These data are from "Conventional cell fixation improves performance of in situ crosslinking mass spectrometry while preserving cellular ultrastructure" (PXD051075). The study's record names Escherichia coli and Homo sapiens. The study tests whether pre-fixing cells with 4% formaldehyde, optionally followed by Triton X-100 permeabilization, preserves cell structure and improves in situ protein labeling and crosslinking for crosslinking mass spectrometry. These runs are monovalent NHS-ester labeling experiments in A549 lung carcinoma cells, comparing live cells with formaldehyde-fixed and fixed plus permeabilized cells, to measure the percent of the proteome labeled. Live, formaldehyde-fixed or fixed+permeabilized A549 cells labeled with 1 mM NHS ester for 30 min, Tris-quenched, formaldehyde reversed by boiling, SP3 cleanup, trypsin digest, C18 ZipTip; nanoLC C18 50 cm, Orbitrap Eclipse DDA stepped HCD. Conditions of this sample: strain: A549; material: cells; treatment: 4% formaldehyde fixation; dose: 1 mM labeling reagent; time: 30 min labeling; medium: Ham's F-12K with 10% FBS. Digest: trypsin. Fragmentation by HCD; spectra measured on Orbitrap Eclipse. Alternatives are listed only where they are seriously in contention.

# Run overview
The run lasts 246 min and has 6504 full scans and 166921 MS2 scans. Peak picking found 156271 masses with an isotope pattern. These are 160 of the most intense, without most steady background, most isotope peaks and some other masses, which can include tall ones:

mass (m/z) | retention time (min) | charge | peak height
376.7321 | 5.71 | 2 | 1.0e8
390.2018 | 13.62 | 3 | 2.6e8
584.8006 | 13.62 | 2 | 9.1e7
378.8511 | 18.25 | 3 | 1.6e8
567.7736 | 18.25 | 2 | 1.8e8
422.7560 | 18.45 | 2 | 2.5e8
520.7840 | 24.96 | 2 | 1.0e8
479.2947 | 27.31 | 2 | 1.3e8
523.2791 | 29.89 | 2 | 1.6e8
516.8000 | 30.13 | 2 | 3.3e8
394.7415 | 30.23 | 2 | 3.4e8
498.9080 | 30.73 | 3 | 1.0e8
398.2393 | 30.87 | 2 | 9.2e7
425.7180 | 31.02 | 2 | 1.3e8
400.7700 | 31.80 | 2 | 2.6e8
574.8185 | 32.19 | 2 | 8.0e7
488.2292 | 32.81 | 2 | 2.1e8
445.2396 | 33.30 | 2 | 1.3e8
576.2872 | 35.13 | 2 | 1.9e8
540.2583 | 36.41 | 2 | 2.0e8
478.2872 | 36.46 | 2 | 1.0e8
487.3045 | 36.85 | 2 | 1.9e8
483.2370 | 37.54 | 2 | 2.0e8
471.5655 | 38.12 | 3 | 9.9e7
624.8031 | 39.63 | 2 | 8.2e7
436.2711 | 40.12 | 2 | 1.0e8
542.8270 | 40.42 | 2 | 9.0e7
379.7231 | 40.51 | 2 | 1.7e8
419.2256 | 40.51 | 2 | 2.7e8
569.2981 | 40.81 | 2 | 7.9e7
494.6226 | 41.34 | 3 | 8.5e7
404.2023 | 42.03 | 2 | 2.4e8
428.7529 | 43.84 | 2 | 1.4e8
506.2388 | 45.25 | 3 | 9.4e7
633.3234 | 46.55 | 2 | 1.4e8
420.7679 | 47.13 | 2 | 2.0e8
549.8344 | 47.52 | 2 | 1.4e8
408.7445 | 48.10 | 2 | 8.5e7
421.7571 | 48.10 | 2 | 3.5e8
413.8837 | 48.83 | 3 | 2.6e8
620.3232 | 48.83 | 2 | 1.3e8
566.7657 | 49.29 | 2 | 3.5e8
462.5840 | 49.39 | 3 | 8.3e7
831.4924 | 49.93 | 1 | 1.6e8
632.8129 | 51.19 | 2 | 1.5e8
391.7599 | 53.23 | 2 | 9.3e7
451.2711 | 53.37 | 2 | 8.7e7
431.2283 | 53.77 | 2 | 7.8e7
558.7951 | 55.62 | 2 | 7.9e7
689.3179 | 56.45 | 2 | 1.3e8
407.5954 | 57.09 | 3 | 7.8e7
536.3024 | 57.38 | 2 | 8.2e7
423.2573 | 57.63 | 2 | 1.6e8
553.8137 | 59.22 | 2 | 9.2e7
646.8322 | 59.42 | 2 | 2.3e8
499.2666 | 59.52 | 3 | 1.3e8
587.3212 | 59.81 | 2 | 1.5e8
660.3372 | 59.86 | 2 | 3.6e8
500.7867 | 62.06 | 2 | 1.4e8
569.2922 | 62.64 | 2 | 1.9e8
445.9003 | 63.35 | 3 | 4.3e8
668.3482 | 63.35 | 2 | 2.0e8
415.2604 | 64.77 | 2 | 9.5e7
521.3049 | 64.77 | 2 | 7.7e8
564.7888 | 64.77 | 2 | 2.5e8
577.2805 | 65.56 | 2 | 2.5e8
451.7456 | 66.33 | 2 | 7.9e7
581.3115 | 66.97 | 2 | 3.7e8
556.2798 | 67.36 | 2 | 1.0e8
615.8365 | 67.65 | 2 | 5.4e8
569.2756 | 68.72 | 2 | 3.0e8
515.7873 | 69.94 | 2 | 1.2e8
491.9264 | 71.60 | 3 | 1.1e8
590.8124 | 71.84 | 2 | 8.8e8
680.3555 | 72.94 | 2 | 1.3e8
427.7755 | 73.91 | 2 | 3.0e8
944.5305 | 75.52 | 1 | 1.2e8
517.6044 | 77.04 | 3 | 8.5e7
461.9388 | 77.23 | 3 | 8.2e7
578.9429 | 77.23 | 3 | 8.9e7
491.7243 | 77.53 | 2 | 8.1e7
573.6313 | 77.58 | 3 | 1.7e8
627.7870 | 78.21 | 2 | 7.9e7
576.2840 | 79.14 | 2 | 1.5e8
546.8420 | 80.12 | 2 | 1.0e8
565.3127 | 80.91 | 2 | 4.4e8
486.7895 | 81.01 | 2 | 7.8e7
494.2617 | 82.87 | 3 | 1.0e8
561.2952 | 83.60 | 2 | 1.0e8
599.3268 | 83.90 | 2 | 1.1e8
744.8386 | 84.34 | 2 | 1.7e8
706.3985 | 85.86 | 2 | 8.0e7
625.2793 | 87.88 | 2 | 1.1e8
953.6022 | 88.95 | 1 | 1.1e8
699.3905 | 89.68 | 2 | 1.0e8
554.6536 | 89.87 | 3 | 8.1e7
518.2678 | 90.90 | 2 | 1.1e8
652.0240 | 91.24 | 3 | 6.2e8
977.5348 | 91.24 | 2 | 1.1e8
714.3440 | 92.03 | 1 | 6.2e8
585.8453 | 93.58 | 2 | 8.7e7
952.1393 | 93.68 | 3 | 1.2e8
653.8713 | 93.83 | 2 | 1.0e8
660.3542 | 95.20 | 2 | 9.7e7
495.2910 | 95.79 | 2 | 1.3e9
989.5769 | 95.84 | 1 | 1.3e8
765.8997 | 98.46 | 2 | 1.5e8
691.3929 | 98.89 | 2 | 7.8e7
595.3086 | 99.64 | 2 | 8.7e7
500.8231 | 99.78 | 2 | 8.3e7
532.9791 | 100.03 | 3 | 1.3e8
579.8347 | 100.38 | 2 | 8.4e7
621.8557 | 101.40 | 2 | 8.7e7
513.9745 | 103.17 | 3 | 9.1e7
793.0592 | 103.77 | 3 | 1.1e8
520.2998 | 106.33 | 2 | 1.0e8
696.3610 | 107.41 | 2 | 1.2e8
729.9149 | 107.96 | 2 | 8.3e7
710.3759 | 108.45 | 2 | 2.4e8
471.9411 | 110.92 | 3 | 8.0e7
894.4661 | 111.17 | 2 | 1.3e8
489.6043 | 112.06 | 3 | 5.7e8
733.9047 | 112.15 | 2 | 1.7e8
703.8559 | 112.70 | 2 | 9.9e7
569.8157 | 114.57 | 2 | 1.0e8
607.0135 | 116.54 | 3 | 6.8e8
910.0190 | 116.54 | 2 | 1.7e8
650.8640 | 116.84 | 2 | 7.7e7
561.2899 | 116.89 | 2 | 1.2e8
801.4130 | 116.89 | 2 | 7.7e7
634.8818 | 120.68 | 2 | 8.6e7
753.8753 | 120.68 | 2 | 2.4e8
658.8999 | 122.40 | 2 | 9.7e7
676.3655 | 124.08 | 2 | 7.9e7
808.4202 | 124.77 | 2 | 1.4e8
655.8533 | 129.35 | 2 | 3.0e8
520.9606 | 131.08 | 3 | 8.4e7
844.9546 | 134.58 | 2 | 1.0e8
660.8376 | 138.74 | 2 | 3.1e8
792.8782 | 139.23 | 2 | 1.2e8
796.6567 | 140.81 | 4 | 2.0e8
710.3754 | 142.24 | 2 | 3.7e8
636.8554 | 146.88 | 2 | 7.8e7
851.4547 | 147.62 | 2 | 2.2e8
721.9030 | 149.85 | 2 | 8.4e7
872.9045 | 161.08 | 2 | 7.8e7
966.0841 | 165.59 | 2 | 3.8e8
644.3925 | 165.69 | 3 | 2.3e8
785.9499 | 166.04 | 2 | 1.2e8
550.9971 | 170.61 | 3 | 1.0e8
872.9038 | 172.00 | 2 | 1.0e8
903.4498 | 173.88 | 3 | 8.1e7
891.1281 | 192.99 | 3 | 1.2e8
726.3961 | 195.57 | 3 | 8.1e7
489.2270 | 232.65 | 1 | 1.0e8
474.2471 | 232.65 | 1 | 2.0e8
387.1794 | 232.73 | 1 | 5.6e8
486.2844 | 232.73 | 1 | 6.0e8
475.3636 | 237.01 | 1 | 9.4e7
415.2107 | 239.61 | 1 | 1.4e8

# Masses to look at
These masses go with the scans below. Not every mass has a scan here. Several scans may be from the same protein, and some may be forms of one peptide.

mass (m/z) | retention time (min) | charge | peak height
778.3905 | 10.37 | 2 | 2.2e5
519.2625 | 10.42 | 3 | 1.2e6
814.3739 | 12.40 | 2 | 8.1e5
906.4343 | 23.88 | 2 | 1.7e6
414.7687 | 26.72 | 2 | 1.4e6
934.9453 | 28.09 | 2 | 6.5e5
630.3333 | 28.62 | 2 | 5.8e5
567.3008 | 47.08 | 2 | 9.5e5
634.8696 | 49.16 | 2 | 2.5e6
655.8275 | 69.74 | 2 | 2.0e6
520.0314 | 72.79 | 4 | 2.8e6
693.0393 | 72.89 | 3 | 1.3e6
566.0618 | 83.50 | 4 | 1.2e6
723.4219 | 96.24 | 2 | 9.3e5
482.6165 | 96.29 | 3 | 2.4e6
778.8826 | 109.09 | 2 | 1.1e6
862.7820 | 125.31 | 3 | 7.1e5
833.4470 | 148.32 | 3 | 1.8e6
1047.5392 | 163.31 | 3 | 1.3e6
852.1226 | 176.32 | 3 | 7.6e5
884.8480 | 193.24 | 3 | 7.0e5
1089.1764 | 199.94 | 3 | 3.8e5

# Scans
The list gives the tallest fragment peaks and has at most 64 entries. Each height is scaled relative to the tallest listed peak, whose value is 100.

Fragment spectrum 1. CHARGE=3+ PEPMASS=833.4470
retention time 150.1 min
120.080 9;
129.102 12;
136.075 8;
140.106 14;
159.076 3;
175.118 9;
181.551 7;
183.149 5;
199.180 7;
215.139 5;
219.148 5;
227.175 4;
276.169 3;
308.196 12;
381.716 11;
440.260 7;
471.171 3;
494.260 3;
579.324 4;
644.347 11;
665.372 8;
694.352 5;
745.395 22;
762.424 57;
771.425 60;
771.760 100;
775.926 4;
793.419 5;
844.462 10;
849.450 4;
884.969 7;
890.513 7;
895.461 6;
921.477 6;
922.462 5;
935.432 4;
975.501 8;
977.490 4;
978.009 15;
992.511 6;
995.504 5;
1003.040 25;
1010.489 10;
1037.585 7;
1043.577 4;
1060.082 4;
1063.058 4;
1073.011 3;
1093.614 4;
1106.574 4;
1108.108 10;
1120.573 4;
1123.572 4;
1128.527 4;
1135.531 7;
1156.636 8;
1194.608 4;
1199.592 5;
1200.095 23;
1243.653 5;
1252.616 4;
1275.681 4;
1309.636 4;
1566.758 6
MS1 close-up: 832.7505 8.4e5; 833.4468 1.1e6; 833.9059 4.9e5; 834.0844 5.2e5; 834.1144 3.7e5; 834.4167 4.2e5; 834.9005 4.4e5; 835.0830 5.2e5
Fragment assignments: y1 = 175.118, y4 = 440.260, y6 = 665.372, y7 = 762.424, y7^2+ = 381.716, y8 = 890.513, y9 = 1037.585, y17^2+ = 1003.040, y19^2+ = 1108.108, y20^2+ = 1156.636, y20^3+ = 771.425, b5 = 494.260, y7-17 = 745.395, a2 = 159.076, int. PPL = 308.196, int. PEED = 471.171, imm(F) = 120.080, y20^3+ isotope = 771.760
Leading candidate: GEPPLPEEDLSK[+56.0262]LFKPPQPPAR
Confidence in the match: very weak
From: Eukaryotic translation initiation factor 3 subunit H (EIF3H, O15372), if the peptide is right

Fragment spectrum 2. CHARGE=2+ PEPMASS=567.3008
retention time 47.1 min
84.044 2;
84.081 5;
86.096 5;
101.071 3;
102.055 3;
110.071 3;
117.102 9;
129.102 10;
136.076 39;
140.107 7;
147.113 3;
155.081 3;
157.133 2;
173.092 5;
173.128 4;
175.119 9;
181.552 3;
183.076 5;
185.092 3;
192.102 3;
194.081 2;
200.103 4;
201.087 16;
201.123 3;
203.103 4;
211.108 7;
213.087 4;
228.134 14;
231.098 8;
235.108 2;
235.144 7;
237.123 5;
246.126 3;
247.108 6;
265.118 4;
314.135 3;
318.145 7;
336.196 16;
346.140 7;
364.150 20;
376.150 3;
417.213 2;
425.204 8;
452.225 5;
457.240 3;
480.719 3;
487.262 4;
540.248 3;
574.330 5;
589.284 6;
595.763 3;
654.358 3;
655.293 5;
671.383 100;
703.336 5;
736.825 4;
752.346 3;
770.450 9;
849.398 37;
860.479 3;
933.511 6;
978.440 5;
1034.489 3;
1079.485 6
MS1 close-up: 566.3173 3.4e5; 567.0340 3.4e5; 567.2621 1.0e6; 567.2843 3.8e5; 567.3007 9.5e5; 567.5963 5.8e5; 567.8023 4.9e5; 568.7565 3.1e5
Fragment assignments: y1 = 175.119, y4 = 574.330, y5 = 671.383, y5^2+ = 336.196, y6 = 770.450, y7 = 933.511, b2 = 201.087, b3 = 364.150, y5-17 = 654.358, b2-18 = 183.076, b3-18 = 346.140, a1 = 102.055, a2 = 173.092, int. PS = 185.092, int. AY = 235.108, imm(E-18) = 84.044, imm(Q) = 101.071, imm(Y) = 136.076
Leading candidate: EAYVPSK[+56.0262]QR
Confidence in the match: strong
From: Coronin-1B (CORO1B, Q9BR76)

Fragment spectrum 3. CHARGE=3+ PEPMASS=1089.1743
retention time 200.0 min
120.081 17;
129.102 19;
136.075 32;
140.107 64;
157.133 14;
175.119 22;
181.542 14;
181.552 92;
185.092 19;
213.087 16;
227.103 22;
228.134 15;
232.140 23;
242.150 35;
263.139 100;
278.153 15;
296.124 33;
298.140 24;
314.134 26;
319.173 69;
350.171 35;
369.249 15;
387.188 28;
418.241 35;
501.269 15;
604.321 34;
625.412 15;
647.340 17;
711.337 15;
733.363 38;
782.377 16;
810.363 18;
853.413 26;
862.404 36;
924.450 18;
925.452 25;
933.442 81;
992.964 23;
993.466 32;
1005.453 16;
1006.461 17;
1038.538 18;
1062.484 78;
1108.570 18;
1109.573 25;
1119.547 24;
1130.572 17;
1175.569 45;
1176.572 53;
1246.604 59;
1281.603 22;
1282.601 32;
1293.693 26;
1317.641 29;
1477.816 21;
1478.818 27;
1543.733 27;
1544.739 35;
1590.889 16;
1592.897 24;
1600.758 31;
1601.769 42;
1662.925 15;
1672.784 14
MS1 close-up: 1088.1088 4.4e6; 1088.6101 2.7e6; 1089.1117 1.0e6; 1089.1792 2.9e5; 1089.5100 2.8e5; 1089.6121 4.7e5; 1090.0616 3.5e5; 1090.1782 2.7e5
Fragment assignments: y1 = 175.119, y2 = 232.140, y3 = 319.173, y4 = 418.241, y5 = 604.321, y6 = 733.363, y7 = 862.404, y8 = 933.442, y9 = 1062.484, y10 = 1175.569, y11 = 1246.604, y12 = 1317.641, y14 = 1543.733, y15 = 1600.758, y19^2+ = 992.964, b3 = 387.188, b5 = 647.340, b8 = 1005.453, b10 = 1281.603, b3-18^2+ = 185.092, a1 = 157.133, int. PD = 213.087, int. PE = 227.103, int. PDT-18 = 296.124, int. PEA = 298.140, int. PDT = 314.134, imm(F) = 120.081, imm(Y) = 136.075, y19^2+ isotope = 993.466, b8 isotope = 1006.461, y10 isotope = 1176.572, b10 isotope = 1282.601, y14 isotope = 1544.739, y15 isotope = 1601.769
Leading candidate: K[+56.0262]SDLFQDDLYPDTAGPEAALEAEEWVSGR
Confidence in the match: weak
Also possible: [+56.0262]-KSDLFQDDLYPDTAGPEAALEAEEWVSGR, very weak
Localization is not certain.
From: Coronin-1B (CORO1B, Q9BR76)

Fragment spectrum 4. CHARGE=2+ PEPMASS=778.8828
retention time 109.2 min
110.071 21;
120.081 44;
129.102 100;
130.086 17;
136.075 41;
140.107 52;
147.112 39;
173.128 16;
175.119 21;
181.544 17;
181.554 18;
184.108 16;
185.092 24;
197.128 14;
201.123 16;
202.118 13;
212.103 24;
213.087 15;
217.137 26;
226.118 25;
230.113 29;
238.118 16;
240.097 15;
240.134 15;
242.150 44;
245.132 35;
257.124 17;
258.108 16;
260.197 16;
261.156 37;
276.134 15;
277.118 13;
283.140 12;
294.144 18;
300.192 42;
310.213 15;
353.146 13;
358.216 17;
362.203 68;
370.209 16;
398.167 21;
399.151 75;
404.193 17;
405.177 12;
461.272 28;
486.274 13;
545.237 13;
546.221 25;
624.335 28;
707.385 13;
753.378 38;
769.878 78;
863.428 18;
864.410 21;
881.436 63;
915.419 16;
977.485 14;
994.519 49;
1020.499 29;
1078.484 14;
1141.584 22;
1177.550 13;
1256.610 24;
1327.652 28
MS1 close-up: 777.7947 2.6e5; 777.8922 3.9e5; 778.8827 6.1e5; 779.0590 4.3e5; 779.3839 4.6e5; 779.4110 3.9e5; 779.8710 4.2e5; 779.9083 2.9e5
Fragment assignments: y1 = 147.112, y2 = 261.156, y3 = 362.203, y4 = 461.272, y5 = 624.335, y6 = 753.378, y7 = 881.436, y8 = 994.519, y9 = 1141.584, y10 = 1256.610, y11 = 1327.652, b2 = 230.113, y1-18 = 129.102, y1-17 = 130.086, y7-18 = 863.428, y7-17 = 864.410, y8-17 = 977.485, b2-18 = 212.103, b2-17 = 213.087, b3-18 = 283.140, b4-18 = 398.167, b4-17 = 399.151, b5-18 = 545.237, b5-17 = 546.221, b8-18 = 915.419, b9-18 = 1078.484, b10-18 = 1177.550, a2 = 202.118, precursor-18^2+ = 769.878, int. VT-28 = 173.128, int. VT = 201.123, int. QE-18 = 240.097, int. LQ = 242.150, int. QE = 258.108, imm(F) = 120.081, imm(Y) = 136.075
Leading candidate: QTADFLQEYVTNK
Confidence in the match: very strong
From: A-kinase anchor protein 8-like (AKAP8L, Q9ULX6)

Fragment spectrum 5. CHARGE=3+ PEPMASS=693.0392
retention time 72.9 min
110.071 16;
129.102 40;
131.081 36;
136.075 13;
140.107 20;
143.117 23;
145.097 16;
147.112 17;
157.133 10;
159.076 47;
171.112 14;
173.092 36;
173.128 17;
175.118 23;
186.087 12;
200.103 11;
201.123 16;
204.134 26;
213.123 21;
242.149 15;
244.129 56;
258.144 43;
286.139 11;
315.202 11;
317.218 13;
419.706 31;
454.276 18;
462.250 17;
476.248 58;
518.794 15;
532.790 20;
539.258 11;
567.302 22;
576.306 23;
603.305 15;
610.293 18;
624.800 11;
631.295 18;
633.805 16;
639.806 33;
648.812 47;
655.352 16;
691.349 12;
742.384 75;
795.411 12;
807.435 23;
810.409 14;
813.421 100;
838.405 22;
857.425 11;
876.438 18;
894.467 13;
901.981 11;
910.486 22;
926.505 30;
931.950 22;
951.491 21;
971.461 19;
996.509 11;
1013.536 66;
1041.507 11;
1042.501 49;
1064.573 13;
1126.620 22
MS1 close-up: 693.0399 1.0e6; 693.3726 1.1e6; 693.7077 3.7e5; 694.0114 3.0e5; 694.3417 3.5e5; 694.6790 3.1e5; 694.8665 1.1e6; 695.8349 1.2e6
Fragment assignments: y1 = 147.112, y2 = 204.134, y3 = 317.218, y4 = 454.276, y6 = 655.352, y7 = 742.384, y8 = 813.421, y9 = 926.505, y10 = 1013.536, y11 = 1126.620, y17^2+ = 910.486, b2 = 159.076, b3 = 258.144, b8 = 838.405, b8^2+ = 419.706, b9 = 951.491, b9^2+ = 476.248, b10 = 1064.573, b10^2+ = 532.790, b11^2+ = 576.306, y1-18 = 129.102, y8-18 = 795.411, y10-17 = 996.509, y17-17^2+ = 901.981, b7-18 = 691.349, b11-18^2+ = 567.302, a2 = 131.081, a8 = 810.409, int. AV-28 = 143.117, int. AV = 171.112, int. LS-28 = 173.128, int. LS = 201.123, int. AVA = 242.149, int. DK = 244.129, int. VAD = 286.139, imm(H) = 110.071
Leading candidate: SAVADKHELLSLASSNHLGK
Confidence in the match: very strong
From: Eukaryotic translation initiation factor 3 subunit H (EIF3H, O15372)

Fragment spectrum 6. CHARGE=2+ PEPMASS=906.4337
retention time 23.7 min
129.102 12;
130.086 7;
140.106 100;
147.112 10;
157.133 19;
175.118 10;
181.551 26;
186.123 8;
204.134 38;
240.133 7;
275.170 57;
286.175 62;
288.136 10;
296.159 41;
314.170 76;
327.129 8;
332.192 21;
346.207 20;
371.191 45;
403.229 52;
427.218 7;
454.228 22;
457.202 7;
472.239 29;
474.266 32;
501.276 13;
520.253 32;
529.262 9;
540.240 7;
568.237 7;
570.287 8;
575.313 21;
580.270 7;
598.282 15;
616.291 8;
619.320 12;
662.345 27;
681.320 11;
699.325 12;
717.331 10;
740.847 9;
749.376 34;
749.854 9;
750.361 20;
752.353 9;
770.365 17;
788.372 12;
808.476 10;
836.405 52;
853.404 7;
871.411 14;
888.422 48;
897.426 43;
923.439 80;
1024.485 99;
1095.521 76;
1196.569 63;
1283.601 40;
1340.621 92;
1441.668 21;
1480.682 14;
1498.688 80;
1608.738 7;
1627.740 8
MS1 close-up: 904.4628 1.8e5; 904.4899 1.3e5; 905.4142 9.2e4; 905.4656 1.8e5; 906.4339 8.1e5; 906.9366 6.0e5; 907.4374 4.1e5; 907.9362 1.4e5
Fragment assignments: y1 = 147.112, y2 = 204.134, y3 = 275.170, y4 = 346.207, y5 = 403.229, y6 = 474.266, y7 = 575.313, y8 = 662.345, y9 = 749.376, y10 = 836.405, y11 = 923.439, y12 = 1024.485, y13 = 1095.521, y14 = 1196.569, y15 = 1283.601, y16 = 1340.621, y17 = 1441.668, y18 = 1498.688, y18^2+ = 749.854, y19 = 1627.740, b2 = 314.170, b3 = 371.191, b4 = 472.239, b5 = 529.262, b6 = 616.291, b8 = 788.372, b18 = 1608.738, y1-18 = 129.102, y1-17 = 130.086, y2-18 = 186.123, y18-18 = 1480.682, y18-18^2+ = 740.847, b2-18 = 296.159, b4-18 = 454.228, b6-18 = 598.282, b7-18 = 699.325, b8-18 = 770.365, b9-18 = 871.411, a1 = 157.133, a2 = 286.175, precursor-18^2+ = 897.426
Leading candidate: [+56.0262]-KEGTGSTATSSSSTAGAAGK
Confidence in the match: strong
Also possible: K[+56.0262]EGTGSTATSSSSTAGAAGK, very weak
Localization is not certain.
From: Eukaryotic translation initiation factor 3 subunit H (EIF3H, O15372)

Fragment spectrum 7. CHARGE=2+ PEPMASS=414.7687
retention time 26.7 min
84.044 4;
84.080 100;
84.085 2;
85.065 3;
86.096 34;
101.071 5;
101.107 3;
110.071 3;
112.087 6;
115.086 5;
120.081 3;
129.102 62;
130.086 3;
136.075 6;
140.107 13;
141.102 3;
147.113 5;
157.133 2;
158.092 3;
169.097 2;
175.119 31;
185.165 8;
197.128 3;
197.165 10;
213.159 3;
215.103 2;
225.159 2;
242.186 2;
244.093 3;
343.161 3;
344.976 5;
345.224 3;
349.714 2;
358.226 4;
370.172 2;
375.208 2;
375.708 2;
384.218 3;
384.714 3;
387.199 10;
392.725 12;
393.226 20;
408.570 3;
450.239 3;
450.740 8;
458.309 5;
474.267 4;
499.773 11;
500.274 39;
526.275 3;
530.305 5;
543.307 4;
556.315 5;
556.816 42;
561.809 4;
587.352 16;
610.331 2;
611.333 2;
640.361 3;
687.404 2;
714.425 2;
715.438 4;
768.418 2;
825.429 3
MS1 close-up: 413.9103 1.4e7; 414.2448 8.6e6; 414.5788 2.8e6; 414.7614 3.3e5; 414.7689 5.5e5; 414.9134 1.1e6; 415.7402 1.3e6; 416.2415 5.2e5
Fragment assignments: none made
Leading candidate: unassigned

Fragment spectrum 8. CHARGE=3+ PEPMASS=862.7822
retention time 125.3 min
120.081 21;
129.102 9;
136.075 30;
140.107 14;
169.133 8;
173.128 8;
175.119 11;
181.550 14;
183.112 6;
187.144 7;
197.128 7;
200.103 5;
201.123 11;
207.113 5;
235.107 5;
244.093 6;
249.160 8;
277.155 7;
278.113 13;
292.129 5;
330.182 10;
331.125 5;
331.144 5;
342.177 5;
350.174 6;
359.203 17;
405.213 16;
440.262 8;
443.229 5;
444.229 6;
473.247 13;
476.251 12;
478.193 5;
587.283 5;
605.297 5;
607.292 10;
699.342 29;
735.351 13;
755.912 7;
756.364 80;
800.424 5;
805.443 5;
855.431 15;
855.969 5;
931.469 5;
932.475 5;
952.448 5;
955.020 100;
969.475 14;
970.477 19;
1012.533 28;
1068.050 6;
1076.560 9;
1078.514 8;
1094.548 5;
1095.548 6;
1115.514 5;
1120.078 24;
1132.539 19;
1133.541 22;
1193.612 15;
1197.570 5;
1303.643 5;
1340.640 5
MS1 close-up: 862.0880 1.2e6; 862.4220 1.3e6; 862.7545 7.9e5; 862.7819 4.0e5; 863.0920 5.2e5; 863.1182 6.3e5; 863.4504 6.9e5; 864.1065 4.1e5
Fragment assignments: y1 = 175.119, y4 = 440.262, y13^2+ = 755.912, y14^2+ = 805.443, y15^2+ = 855.969, y17^2+ = 955.020, y18^2+ = 1012.533, y19^2+ = 1076.560, y20^2+ = 1120.078, y21^2+ = 1193.612, b2 = 201.123, y19-17^2+ = 1068.050, b2-18 = 183.112, b3-18 = 330.182, a2 = 173.128, int. SQD = 331.125, int. VALC[+57.0215] = 444.229, int. FSQD = 478.193, imm(F) = 120.081
Leading candidate: VTFSQDPTTVALC[+57.0215]ISK[+56.0262]EGRPPAR
Confidence in the match: very weak
From: Nectin-2 (NECTIN2, Q92692), if the peptide is right

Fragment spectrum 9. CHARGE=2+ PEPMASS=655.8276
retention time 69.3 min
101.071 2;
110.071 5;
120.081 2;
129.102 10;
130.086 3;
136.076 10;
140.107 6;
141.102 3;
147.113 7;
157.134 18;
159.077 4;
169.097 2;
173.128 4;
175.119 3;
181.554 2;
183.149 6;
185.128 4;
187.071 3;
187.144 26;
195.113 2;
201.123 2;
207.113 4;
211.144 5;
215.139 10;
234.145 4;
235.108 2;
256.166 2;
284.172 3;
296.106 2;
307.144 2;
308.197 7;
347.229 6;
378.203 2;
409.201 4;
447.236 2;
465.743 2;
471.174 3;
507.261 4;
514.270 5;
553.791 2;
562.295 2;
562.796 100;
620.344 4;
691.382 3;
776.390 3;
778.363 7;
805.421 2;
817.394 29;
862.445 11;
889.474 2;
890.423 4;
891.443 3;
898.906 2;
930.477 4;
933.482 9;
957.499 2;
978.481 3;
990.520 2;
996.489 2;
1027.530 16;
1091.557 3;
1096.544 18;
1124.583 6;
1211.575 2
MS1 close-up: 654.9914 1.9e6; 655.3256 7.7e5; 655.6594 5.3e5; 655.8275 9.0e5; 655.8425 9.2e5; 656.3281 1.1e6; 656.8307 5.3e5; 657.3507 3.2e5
Fragment assignments: y1 = 147.113, y2 = 234.145, y3 = 347.229, y7 = 817.394, y7^2+ = 409.201, y8 = 930.477, y8^2+ = 465.743, y9 = 1027.530, y9^2+ = 514.270, y10 = 1124.583, y10^2+ = 562.796, b2 = 187.071, y1-18 = 129.102, y1-17 = 130.086, y10-18^2+ = 553.791, a2 = 159.077, int. LS-28 = 173.128, int. PL-28 = 183.149, int. PP = 195.113, int. LS = 201.123, int. PL = 211.144, int. PPL = 308.197, int. PEED = 471.174
Leading candidate: GEPPLPEEDLSK
Confidence in the match: very strong
From: Eukaryotic translation initiation factor 3 subunit H (EIF3H, O15372)

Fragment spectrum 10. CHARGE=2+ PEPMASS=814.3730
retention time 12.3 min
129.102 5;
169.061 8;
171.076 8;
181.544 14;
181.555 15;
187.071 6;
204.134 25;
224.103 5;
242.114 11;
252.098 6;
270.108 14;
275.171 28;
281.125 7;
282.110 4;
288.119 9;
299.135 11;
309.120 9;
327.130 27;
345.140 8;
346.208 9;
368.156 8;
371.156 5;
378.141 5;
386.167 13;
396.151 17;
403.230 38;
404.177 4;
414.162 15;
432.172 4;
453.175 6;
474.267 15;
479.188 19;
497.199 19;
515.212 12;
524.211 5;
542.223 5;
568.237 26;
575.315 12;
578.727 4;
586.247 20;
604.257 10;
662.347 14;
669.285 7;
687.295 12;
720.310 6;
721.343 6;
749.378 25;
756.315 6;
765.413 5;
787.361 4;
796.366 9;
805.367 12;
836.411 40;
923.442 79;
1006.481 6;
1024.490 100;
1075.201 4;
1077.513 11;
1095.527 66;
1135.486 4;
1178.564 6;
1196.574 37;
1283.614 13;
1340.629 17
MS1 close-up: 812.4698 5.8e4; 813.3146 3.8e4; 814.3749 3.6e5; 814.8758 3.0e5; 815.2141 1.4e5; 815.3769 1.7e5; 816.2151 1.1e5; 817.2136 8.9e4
Relative to scan 6, the neutral mass is about 184.12 Da lighter. Recurring here: scan 6's y9, y10, y11, y12, y13, y14, y15 and y16. Shifted by that mass: scan 6's b3 to 187.071 (b2 here), b4 to 288.119 (b3 here), b5 to 345.140 (b4 here), b6 to 432.172 (b5 here), b8 to 604.257 (b7 here).
Fragment assignments: y2 = 204.134, y3 = 275.171, y4 = 346.208, y5 = 403.230, y6 = 474.267, y7 = 575.315, y8 = 662.347, y9 = 749.378, y10 = 836.411, y11 = 923.442, y12 = 1024.490, y13 = 1095.527, y14 = 1196.574, y15 = 1283.614, y16 = 1340.629, y17^2+ = 721.343, b2 = 187.071, b3 = 288.119, b4 = 345.140, b5 = 432.172, b7 = 604.257, y1-18 = 129.102, y12-18 = 1006.481, y13-18 = 1077.513, y14-18 = 1178.564, b2-18 = 169.061, b3-18 = 270.108, b4-18 = 327.130, b5-18 = 414.162, b6-18 = 515.212, b7-18 = 586.247, b8-18 = 687.295, a5 = 404.177, precursor-18^2+ = 805.367
Leading candidate: EGTGSTATSSSSTAGAAGK
Confidence in the match: very strong
From: Eukaryotic translation initiation factor 3 subunit H (EIF3H, O15372)

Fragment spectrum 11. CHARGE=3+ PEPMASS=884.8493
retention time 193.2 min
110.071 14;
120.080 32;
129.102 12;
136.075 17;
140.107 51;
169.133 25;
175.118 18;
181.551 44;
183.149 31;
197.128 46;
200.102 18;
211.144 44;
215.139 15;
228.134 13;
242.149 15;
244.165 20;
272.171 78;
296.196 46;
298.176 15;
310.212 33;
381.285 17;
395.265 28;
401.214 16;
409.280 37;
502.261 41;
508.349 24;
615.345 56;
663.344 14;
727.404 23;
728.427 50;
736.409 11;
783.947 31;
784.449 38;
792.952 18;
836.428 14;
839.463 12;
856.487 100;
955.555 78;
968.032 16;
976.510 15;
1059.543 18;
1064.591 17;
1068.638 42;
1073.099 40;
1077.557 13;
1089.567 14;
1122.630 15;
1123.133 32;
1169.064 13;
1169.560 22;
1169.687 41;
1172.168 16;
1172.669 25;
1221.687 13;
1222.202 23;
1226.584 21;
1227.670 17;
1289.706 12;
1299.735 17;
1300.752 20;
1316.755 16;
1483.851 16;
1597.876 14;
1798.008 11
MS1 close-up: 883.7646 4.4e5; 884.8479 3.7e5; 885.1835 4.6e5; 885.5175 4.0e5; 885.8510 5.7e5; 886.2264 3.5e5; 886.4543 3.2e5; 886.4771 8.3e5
Fragment assignments: y1 = 175.118, y2 = 272.171, y3 = 401.214, y4 = 502.261, y5 = 615.345, y6 = 728.427, y7 = 856.487, y8 = 955.555, y9 = 1068.638, y10 = 1169.687, y13 = 1597.876, y15 = 1798.008, y16^2+ = 968.032, y18^2+ = 1073.099, y19^2+ = 1122.630, y20^2+ = 1172.168, b2 = 211.144, b3 = 310.212, b4 = 409.280, b5 = 508.349, b12 = 1299.735, b13 = 1483.851, b14^2+ = 792.952, y7-17 = 839.463, y18-17^2+ = 1064.591, b14-18^2+ = 783.947, a2 = 183.149, a4 = 381.285, int. PV-28 = 169.133, int. PV = 197.128, int. TL = 215.139, int. VQ = 228.134, int. QI = 242.149, int. PVV = 296.196, int. PVVV = 395.265, int. PLHSLD = 663.344, imm(H) = 110.071, b14-18^2+ isotope = 784.449, y19^2+ isotope = 1123.133, y20^2+ isotope = 1172.669
Leading candidate: LPVVVPLHSLDEK[+56.0262]TLVQILTEPR
Confidence in the match: strong
From: ATP-dependent clpX-like chaperone, mitochondrial (CLPX, O76031)

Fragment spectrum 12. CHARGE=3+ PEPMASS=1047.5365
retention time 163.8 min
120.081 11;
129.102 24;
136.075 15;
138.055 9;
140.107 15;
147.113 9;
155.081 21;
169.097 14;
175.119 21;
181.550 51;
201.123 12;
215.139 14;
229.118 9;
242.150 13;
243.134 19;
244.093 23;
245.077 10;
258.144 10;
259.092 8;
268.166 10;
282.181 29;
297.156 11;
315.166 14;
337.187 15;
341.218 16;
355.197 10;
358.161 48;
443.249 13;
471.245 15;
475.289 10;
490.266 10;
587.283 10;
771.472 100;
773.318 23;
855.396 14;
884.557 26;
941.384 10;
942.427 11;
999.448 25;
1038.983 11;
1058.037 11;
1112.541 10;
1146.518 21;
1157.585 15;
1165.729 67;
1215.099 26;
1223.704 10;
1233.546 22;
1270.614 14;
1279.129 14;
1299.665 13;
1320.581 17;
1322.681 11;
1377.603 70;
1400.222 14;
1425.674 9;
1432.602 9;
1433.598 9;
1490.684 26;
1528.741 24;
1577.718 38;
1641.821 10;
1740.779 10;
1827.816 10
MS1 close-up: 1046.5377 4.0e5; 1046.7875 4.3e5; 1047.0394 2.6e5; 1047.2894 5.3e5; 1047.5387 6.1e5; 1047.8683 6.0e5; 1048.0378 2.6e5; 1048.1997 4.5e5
Fragment assignments: y1 = 175.119, y7 = 771.472, y8 = 884.557, y11 = 1165.729, y22^2+ = 1299.665, b3 = 244.093, int. GVT = 258.144, int. PAL = 282.181, imm(F) = 120.081
Leading candidate: ADGVTVTC[+57.0215]K[+57.0215]VEHESFEEPALIPVTLSVR
Confidence in the match: very weak
Also possible: ADGVTVTC[+57.0215]KVEH[+57.0215]ESFEEPALIPVTLSVR, very weak
Localization is not certain.
From: Nectin-2 (NECTIN2, Q92692), if the peptide is right

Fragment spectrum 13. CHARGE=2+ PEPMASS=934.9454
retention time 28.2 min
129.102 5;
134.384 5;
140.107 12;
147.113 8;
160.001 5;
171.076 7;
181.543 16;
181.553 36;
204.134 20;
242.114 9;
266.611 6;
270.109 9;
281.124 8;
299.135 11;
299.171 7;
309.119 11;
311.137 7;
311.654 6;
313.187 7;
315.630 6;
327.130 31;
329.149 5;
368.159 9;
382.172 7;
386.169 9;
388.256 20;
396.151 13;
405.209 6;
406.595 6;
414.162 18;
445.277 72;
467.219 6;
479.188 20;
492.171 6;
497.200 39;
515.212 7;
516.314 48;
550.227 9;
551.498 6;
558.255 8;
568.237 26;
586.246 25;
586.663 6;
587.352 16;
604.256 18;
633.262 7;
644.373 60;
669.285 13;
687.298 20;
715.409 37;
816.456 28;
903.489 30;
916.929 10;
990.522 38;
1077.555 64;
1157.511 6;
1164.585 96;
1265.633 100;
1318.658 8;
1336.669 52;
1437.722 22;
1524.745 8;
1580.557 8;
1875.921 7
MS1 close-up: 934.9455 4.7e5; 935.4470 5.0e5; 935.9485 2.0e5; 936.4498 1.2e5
Compared with scan 10, this peptide measures about 241.14 Da heavier. Shared peaks include that scan's b7 and y2. Shifted by that mass: that scan's y3 to 516.314 (y5 here), y4 to 587.352 (y6 here), y5 to 644.373 (y7 here), y6 to 715.409 (y8 here), y7 to 816.456 (y9 here).
Fragment assignments: y1 = 147.113, y2 = 204.134, y3 = 388.256, y4 = 445.277, y5 = 516.314, y6 = 587.352, y7 = 644.373, y8 = 715.409, y9 = 816.456, y10 = 903.489, y11 = 990.522, y12 = 1077.555, y13 = 1164.585, y14 = 1265.633, y15 = 1336.669, y16 = 1437.722, y17 = 1524.745, b7 = 604.256, y1-18 = 129.102, y15-18 = 1318.658, b3-18 = 270.109, b4-18 = 327.130, b5-18 = 414.162, b6-18 = 515.212, b7-18 = 586.246, b8-18 = 687.298, int. GK[+56.0262]G = 299.171, int. AGK[+56.0262] = 313.187
Leading candidate: EGTGSTATSSSSTAGAAGK[+56.0262]GK
Confidence in the match: strong
From: Eukaryotic translation initiation factor 3 subunit H (EIF3H, O15372)

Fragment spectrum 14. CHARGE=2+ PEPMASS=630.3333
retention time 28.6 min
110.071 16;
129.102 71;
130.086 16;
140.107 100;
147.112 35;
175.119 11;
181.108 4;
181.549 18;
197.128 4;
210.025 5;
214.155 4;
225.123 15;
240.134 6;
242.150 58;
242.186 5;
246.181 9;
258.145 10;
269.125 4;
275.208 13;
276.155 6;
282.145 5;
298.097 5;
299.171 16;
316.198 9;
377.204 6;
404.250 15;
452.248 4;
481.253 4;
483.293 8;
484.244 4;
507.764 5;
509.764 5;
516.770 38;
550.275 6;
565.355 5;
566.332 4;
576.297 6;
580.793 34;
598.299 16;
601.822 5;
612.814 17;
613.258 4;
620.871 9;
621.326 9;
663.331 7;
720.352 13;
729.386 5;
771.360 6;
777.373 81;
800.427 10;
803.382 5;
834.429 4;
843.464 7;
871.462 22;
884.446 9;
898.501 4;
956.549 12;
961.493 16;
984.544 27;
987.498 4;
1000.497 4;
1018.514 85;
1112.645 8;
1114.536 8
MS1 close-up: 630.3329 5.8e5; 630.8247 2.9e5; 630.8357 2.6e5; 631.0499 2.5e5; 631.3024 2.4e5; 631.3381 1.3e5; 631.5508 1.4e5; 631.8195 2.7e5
Fragment assignments: y1 = 147.112, y2 = 246.181, y4 = 404.250, y6 = 576.297, y7 = 663.331, y8 = 720.352, y9 = 777.373, y10 = 961.493, y10^2+ = 481.253, y11 = 1018.514, y11^2+ = 509.764, y12^2+ = 601.822, b2 = 242.150, b3 = 299.171, b4 = 483.293, y1-18 = 129.102, y1-17 = 130.086, y11-18 = 1000.497, b2-17 = 225.123, b3-17 = 282.145, a2 = 214.155, precursor-18^2+ = 621.326, int. SAV-18 = 240.134, int. SAV = 258.145
Leading candidate: GK[+56.0262]GK[+56.0262]GGSGDSAVK
Confidence in the match: strong
From: Eukaryotic translation initiation factor 3 subunit H (EIF3H, O15372)

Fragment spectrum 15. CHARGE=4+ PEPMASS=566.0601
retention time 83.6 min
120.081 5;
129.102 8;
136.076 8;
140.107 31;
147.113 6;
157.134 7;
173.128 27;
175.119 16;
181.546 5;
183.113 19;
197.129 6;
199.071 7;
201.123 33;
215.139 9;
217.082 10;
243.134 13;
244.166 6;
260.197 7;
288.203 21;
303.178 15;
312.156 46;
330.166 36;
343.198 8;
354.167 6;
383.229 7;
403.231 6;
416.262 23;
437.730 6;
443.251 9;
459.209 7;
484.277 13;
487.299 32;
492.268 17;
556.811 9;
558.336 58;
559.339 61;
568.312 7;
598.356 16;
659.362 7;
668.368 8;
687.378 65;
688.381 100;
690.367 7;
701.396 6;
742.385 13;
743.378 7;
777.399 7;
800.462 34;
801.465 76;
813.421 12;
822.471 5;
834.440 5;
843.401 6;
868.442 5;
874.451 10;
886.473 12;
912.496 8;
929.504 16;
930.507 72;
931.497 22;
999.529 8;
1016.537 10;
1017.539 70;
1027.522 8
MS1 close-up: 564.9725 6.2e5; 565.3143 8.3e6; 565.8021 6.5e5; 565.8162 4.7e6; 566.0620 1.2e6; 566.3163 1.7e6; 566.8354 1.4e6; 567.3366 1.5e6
Fragment assignments: y1 = 147.113, y7 = 742.385, y8 = 813.421, b3 = 343.198, b12^2+ = 668.368, y1-18 = 129.102, b12-18^2+ = 659.362, a1 = 157.134, a2 = 244.166
Leading candidate: K[+56.0262]SAVADKHELLSLASSNHLGK
Confidence in the match: very weak
From: Eukaryotic translation initiation factor 3 subunit H (EIF3H, O15372), if the peptide is right

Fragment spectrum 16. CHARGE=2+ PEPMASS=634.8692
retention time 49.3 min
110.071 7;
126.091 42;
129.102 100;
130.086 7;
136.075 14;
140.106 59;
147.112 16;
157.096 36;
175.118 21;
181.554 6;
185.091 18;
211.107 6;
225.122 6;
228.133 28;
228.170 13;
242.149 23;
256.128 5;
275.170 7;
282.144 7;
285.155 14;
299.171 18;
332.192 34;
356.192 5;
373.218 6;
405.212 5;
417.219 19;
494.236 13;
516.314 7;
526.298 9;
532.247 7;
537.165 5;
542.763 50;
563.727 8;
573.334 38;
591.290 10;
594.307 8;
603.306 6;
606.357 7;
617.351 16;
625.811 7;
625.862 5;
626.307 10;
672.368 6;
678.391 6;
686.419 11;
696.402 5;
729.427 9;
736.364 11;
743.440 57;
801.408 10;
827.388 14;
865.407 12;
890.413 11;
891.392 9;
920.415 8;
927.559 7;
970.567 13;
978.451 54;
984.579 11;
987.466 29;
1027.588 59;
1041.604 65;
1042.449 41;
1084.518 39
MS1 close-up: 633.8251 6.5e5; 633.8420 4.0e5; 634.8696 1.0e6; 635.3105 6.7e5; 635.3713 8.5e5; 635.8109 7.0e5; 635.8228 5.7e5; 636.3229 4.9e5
Fragment assignments: y1 = 147.112, y8 = 1027.588, b2 = 242.149, b3 = 356.192, y1-18 = 129.102, y1-17 = 130.086, b2-17 = 225.122, precursor-18^2+ = 625.862
Leading candidate: QINRK[+56.0262]TPVEK
Confidence in the match: very weak
Also possible: NIAQNLALLGNK, very weak
Another sequence also explains some of the peaks.
From: Ras-related protein Rap-1A (RAP1A, P62834), if the peptide is right

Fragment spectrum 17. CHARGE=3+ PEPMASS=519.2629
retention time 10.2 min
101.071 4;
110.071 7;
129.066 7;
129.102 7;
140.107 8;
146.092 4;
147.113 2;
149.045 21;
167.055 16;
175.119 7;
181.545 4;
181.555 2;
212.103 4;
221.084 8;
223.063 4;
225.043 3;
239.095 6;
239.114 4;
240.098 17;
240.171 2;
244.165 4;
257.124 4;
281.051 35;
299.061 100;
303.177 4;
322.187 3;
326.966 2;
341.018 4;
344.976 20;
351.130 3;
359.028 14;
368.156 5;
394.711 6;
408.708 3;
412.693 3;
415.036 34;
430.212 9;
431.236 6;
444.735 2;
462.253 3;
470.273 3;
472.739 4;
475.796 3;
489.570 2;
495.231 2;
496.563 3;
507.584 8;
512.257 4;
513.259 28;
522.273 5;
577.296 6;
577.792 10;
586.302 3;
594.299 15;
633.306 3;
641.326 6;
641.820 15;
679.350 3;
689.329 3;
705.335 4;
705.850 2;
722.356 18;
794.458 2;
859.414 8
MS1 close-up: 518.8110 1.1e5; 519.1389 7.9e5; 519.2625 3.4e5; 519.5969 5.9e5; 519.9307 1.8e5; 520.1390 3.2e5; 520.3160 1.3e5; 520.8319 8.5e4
Fragment assignments: y1 = 175.119, y2 = 303.177, y3 = 431.236, y4 = 594.299, y5 = 722.356, y6 = 859.414, y6^2+ = 430.212, y7^2+ = 522.273, y8^2+ = 586.302, b2 = 257.124, y5-17 = 705.335, y8-17^2+ = 577.792, y9-17^2+ = 641.820, y10-17^2+ = 705.850, b2-18 = 239.114, b2-17 = 240.098, b3-17 = 368.156, b4-18 = 495.231, b5-18 = 679.350, b6-18^2+ = 408.708, b7-18^2+ = 472.739, a1 = 101.071, precursor-18^3+ = 513.259, imm(H) = 110.071
Leading candidate: QQQQK[+56.0262]HQYQQR
Confidence in the match: strong
From: Eukaryotic translation initiation factor 3 subunit H (EIF3H, O15372)

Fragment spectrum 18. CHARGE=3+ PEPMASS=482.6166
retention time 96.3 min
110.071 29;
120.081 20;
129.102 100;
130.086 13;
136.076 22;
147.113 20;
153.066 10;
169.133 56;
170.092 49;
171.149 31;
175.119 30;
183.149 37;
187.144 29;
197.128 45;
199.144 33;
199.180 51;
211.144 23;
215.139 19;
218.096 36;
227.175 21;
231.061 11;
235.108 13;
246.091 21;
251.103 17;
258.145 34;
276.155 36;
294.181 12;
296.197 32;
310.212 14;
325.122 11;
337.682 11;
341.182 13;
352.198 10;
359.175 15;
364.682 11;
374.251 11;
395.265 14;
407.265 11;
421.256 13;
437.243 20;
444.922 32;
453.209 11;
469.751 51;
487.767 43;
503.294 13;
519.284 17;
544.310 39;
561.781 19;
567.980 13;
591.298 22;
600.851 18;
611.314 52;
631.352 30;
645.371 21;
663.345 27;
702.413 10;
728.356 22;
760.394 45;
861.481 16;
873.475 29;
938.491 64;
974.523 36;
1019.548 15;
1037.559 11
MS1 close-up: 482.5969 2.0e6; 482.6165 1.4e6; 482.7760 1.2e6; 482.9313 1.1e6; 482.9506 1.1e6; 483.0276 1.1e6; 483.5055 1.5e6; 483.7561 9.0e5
Compared with scan 11, this peptide measures about 1206.70 Da lighter. Recurring here: scan 11's b2 and b3. Shifted by that mass, divided by the ion's charge: that scan's y15 to 591.298 (y5 here), y16^2+ to 364.682 (y6^2+ here), y18^2+ to 469.751 (y8^2+ here), y19^2+ to 519.284 (y9^2+ here).
Fragment assignments: y1 = 147.113, y2 = 276.155, y5 = 591.298, y6 = 728.356, y6^2+ = 364.682, y8 = 938.491, y8^2+ = 469.751, y9 = 1037.559, y9^2+ = 519.284, y12^3+ = 444.922, b2 = 211.144, b3 = 310.212, y1-18 = 129.102, y1-17 = 130.086, y2-18 = 258.145, y9-18 = 1019.548, a2 = 183.149, int. PVV = 296.197, int. PVVV = 395.265, int. HSLD = 453.209, int. PLHSLD = 663.345, imm(H) = 110.071
Leading candidate: LPVVVPLHSLDEK
Confidence in the match: very strong
From: ATP-dependent clpX-like chaperone, mitochondrial (CLPX, O76031)
Likely also present: NMLLTLEQEAKR, charge 3, m/z 482.60; its peaks: y1 = 175.119, b2 = 246.091, b3 = 359.175, y3 = 374.251, y4 = 503.294, y5 = 631.352, y6 = 760.394, y7 = 873.475, y8 = 974.523

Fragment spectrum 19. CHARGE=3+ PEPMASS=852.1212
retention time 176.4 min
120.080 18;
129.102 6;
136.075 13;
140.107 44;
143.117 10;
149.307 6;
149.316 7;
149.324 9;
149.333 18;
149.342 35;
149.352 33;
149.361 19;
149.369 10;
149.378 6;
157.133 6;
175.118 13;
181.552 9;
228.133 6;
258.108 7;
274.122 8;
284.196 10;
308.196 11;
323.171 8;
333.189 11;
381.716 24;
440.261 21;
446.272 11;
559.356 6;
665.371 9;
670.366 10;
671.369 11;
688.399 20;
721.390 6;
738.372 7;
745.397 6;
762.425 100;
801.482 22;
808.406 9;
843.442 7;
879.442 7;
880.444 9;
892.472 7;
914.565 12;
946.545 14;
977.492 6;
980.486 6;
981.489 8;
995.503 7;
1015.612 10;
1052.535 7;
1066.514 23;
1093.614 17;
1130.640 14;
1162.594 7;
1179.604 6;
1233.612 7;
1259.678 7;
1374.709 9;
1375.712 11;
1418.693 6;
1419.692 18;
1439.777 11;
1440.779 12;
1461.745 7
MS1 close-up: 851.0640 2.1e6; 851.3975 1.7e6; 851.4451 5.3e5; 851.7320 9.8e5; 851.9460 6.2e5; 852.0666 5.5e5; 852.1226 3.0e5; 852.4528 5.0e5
Fragment assignments: y1 = 175.118, y4 = 440.261, y6 = 665.371, y6^2+ = 333.189, y7 = 762.425, y7^2+ = 381.716, y8 = 946.545, y9 = 1093.614, b13 = 1461.745, y7-17 = 745.397, int. PPL = 308.196, int. PPQ = 323.171, imm(F) = 120.080
Leading candidate: GEPPLPEEDLSK[+56.0262]LFK[+56.0262]PPQPPAR
Confidence in the match: very weak
From: Eukaryotic translation initiation factor 3 subunit H (EIF3H, O15372), if the peptide is right

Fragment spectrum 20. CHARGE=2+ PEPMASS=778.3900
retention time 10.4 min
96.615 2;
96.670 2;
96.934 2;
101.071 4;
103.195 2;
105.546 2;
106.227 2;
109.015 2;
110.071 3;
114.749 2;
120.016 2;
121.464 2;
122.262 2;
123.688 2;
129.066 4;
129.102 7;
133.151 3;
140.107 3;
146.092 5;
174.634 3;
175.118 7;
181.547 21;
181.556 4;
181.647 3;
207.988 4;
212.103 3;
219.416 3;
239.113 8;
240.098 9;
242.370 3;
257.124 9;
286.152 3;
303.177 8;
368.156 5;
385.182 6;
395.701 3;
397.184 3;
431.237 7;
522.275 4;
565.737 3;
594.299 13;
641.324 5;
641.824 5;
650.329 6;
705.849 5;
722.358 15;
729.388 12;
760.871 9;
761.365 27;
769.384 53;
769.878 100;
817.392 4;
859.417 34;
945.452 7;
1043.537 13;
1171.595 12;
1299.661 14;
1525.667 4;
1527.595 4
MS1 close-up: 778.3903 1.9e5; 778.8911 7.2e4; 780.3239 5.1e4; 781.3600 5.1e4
Same neutral mass as scan 17, in a different charge state and at about the same time. The peaks in common include that scan's b2, y1, y2, y3, y4, y5, y6 and y7^2+.
Fragment assignments: y1 = 175.118, y2 = 303.177, y3 = 431.237, y4 = 594.299, y5 = 722.358, y6 = 859.417, y7 = 1043.537, y7^2+ = 522.275, y8 = 1171.595, y9 = 1299.661, y9^2+ = 650.329, b2 = 257.124, b3 = 385.182, y2-17 = 286.152, y9-17^2+ = 641.824, y10-17^2+ = 705.849, b2-18 = 239.113, b2-17 = 240.098, b3-17 = 368.156, b6-17 = 817.392, b7-17 = 945.452, a1 = 101.071, precursor-18^2+ = 769.384, precursor-17^2+ = 769.878, imm(H) = 110.071
Leading candidate: QQQQK[+56.0262]HQYQQR
Confidence in the match: strong
From: Eukaryotic translation initiation factor 3 subunit H (EIF3H, O15372)

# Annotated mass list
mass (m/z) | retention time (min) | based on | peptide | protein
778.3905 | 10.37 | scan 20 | QQQQK[+56.0262]HQYQQR | EIF3H
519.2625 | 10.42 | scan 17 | QQQQK[+56.0262]HQYQQR | EIF3H
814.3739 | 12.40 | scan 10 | EGTGSTATSSSSTAGAAGK | EIF3H
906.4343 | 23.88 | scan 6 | [+56.0262]-KEGTGSTATSSSSTAGAAGK (site uncertain) | EIF3H
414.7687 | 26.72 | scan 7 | unknown | -
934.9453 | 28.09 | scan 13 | EGTGSTATSSSSTAGAAGK[+56.0262]GK | EIF3H
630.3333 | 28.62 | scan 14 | GK[+56.0262]GK[+56.0262]GGSGDSAVK | EIF3H
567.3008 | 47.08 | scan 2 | EAYVPSK[+56.0262]QR | CORO1B
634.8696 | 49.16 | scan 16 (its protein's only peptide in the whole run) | QINRK[+56.0262]TPVEK (only a guess) | RAP1A, if the peptide is right (rests on one peptide)
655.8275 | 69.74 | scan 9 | GEPPLPEEDLSK | EIF3H
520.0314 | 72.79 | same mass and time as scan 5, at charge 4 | SAVADKHELLSLASSNHLGK | EIF3H
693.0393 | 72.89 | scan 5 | SAVADKHELLSLASSNHLGK | EIF3H
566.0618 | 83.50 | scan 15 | K[+56.0262]SAVADKHELLSLASSNHLGK (only a guess) | EIF3H, if the peptide is right
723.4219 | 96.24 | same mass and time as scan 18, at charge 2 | LPVVVPLHSLDEK | CLPX
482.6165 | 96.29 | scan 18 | LPVVVPLHSLDEK | CLPX
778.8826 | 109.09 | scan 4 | QTADFLQEYVTNK | AKAP8L
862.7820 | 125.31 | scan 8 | VTFSQDPTTVALC[+57.0215]ISK[+56.0262]EGRPPAR (only a guess) | NECTIN2, if the peptide is right
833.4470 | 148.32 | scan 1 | GEPPLPEEDLSK[+56.0262]LFKPPQPPAR (only a guess) | EIF3H, if the peptide is right
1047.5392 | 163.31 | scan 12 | ADGVTVTC[+57.0215]K[+57.0215]VEHESFEEPALIPVTLSVR (only a guess) | NECTIN2, if the peptide is right
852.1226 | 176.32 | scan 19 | GEPPLPEEDLSK[+56.0262]LFK[+56.0262]PPQPPAR (only a guess) | EIF3H, if the peptide is right
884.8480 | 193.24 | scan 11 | LPVVVPLHSLDEK[+56.0262]TLVQILTEPR | CLPX
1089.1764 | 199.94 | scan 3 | K[+56.0262]SDLFQDDLYPDTAGPEAALEAEEWVSGR (site uncertain) | CORO1B

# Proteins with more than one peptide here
- Scans 2 and 3: 2 peptides of Coronin-1B (CORO1B, Q9BR76). These scans cover residues 355-383 and 394-402 of its 489 residues.
- Scans 5, 6, 9, 10, 13, 14, 17 and 20: 7 peptides of Eukaryotic translation initiation factor 3 subunit H (EIF3H, O15372). These scans cover residues 5-37, 222-241, 270-280 and 292-303 of its 352 residues. Scans 1, 15 and 19 may belong here too.
- Scans 11 and 18: 2 peptides of ATP-dependent clpX-like chaperone, mitochondrial (CLPX, O76031). These scans cover residues 500-522 of its 633 residues.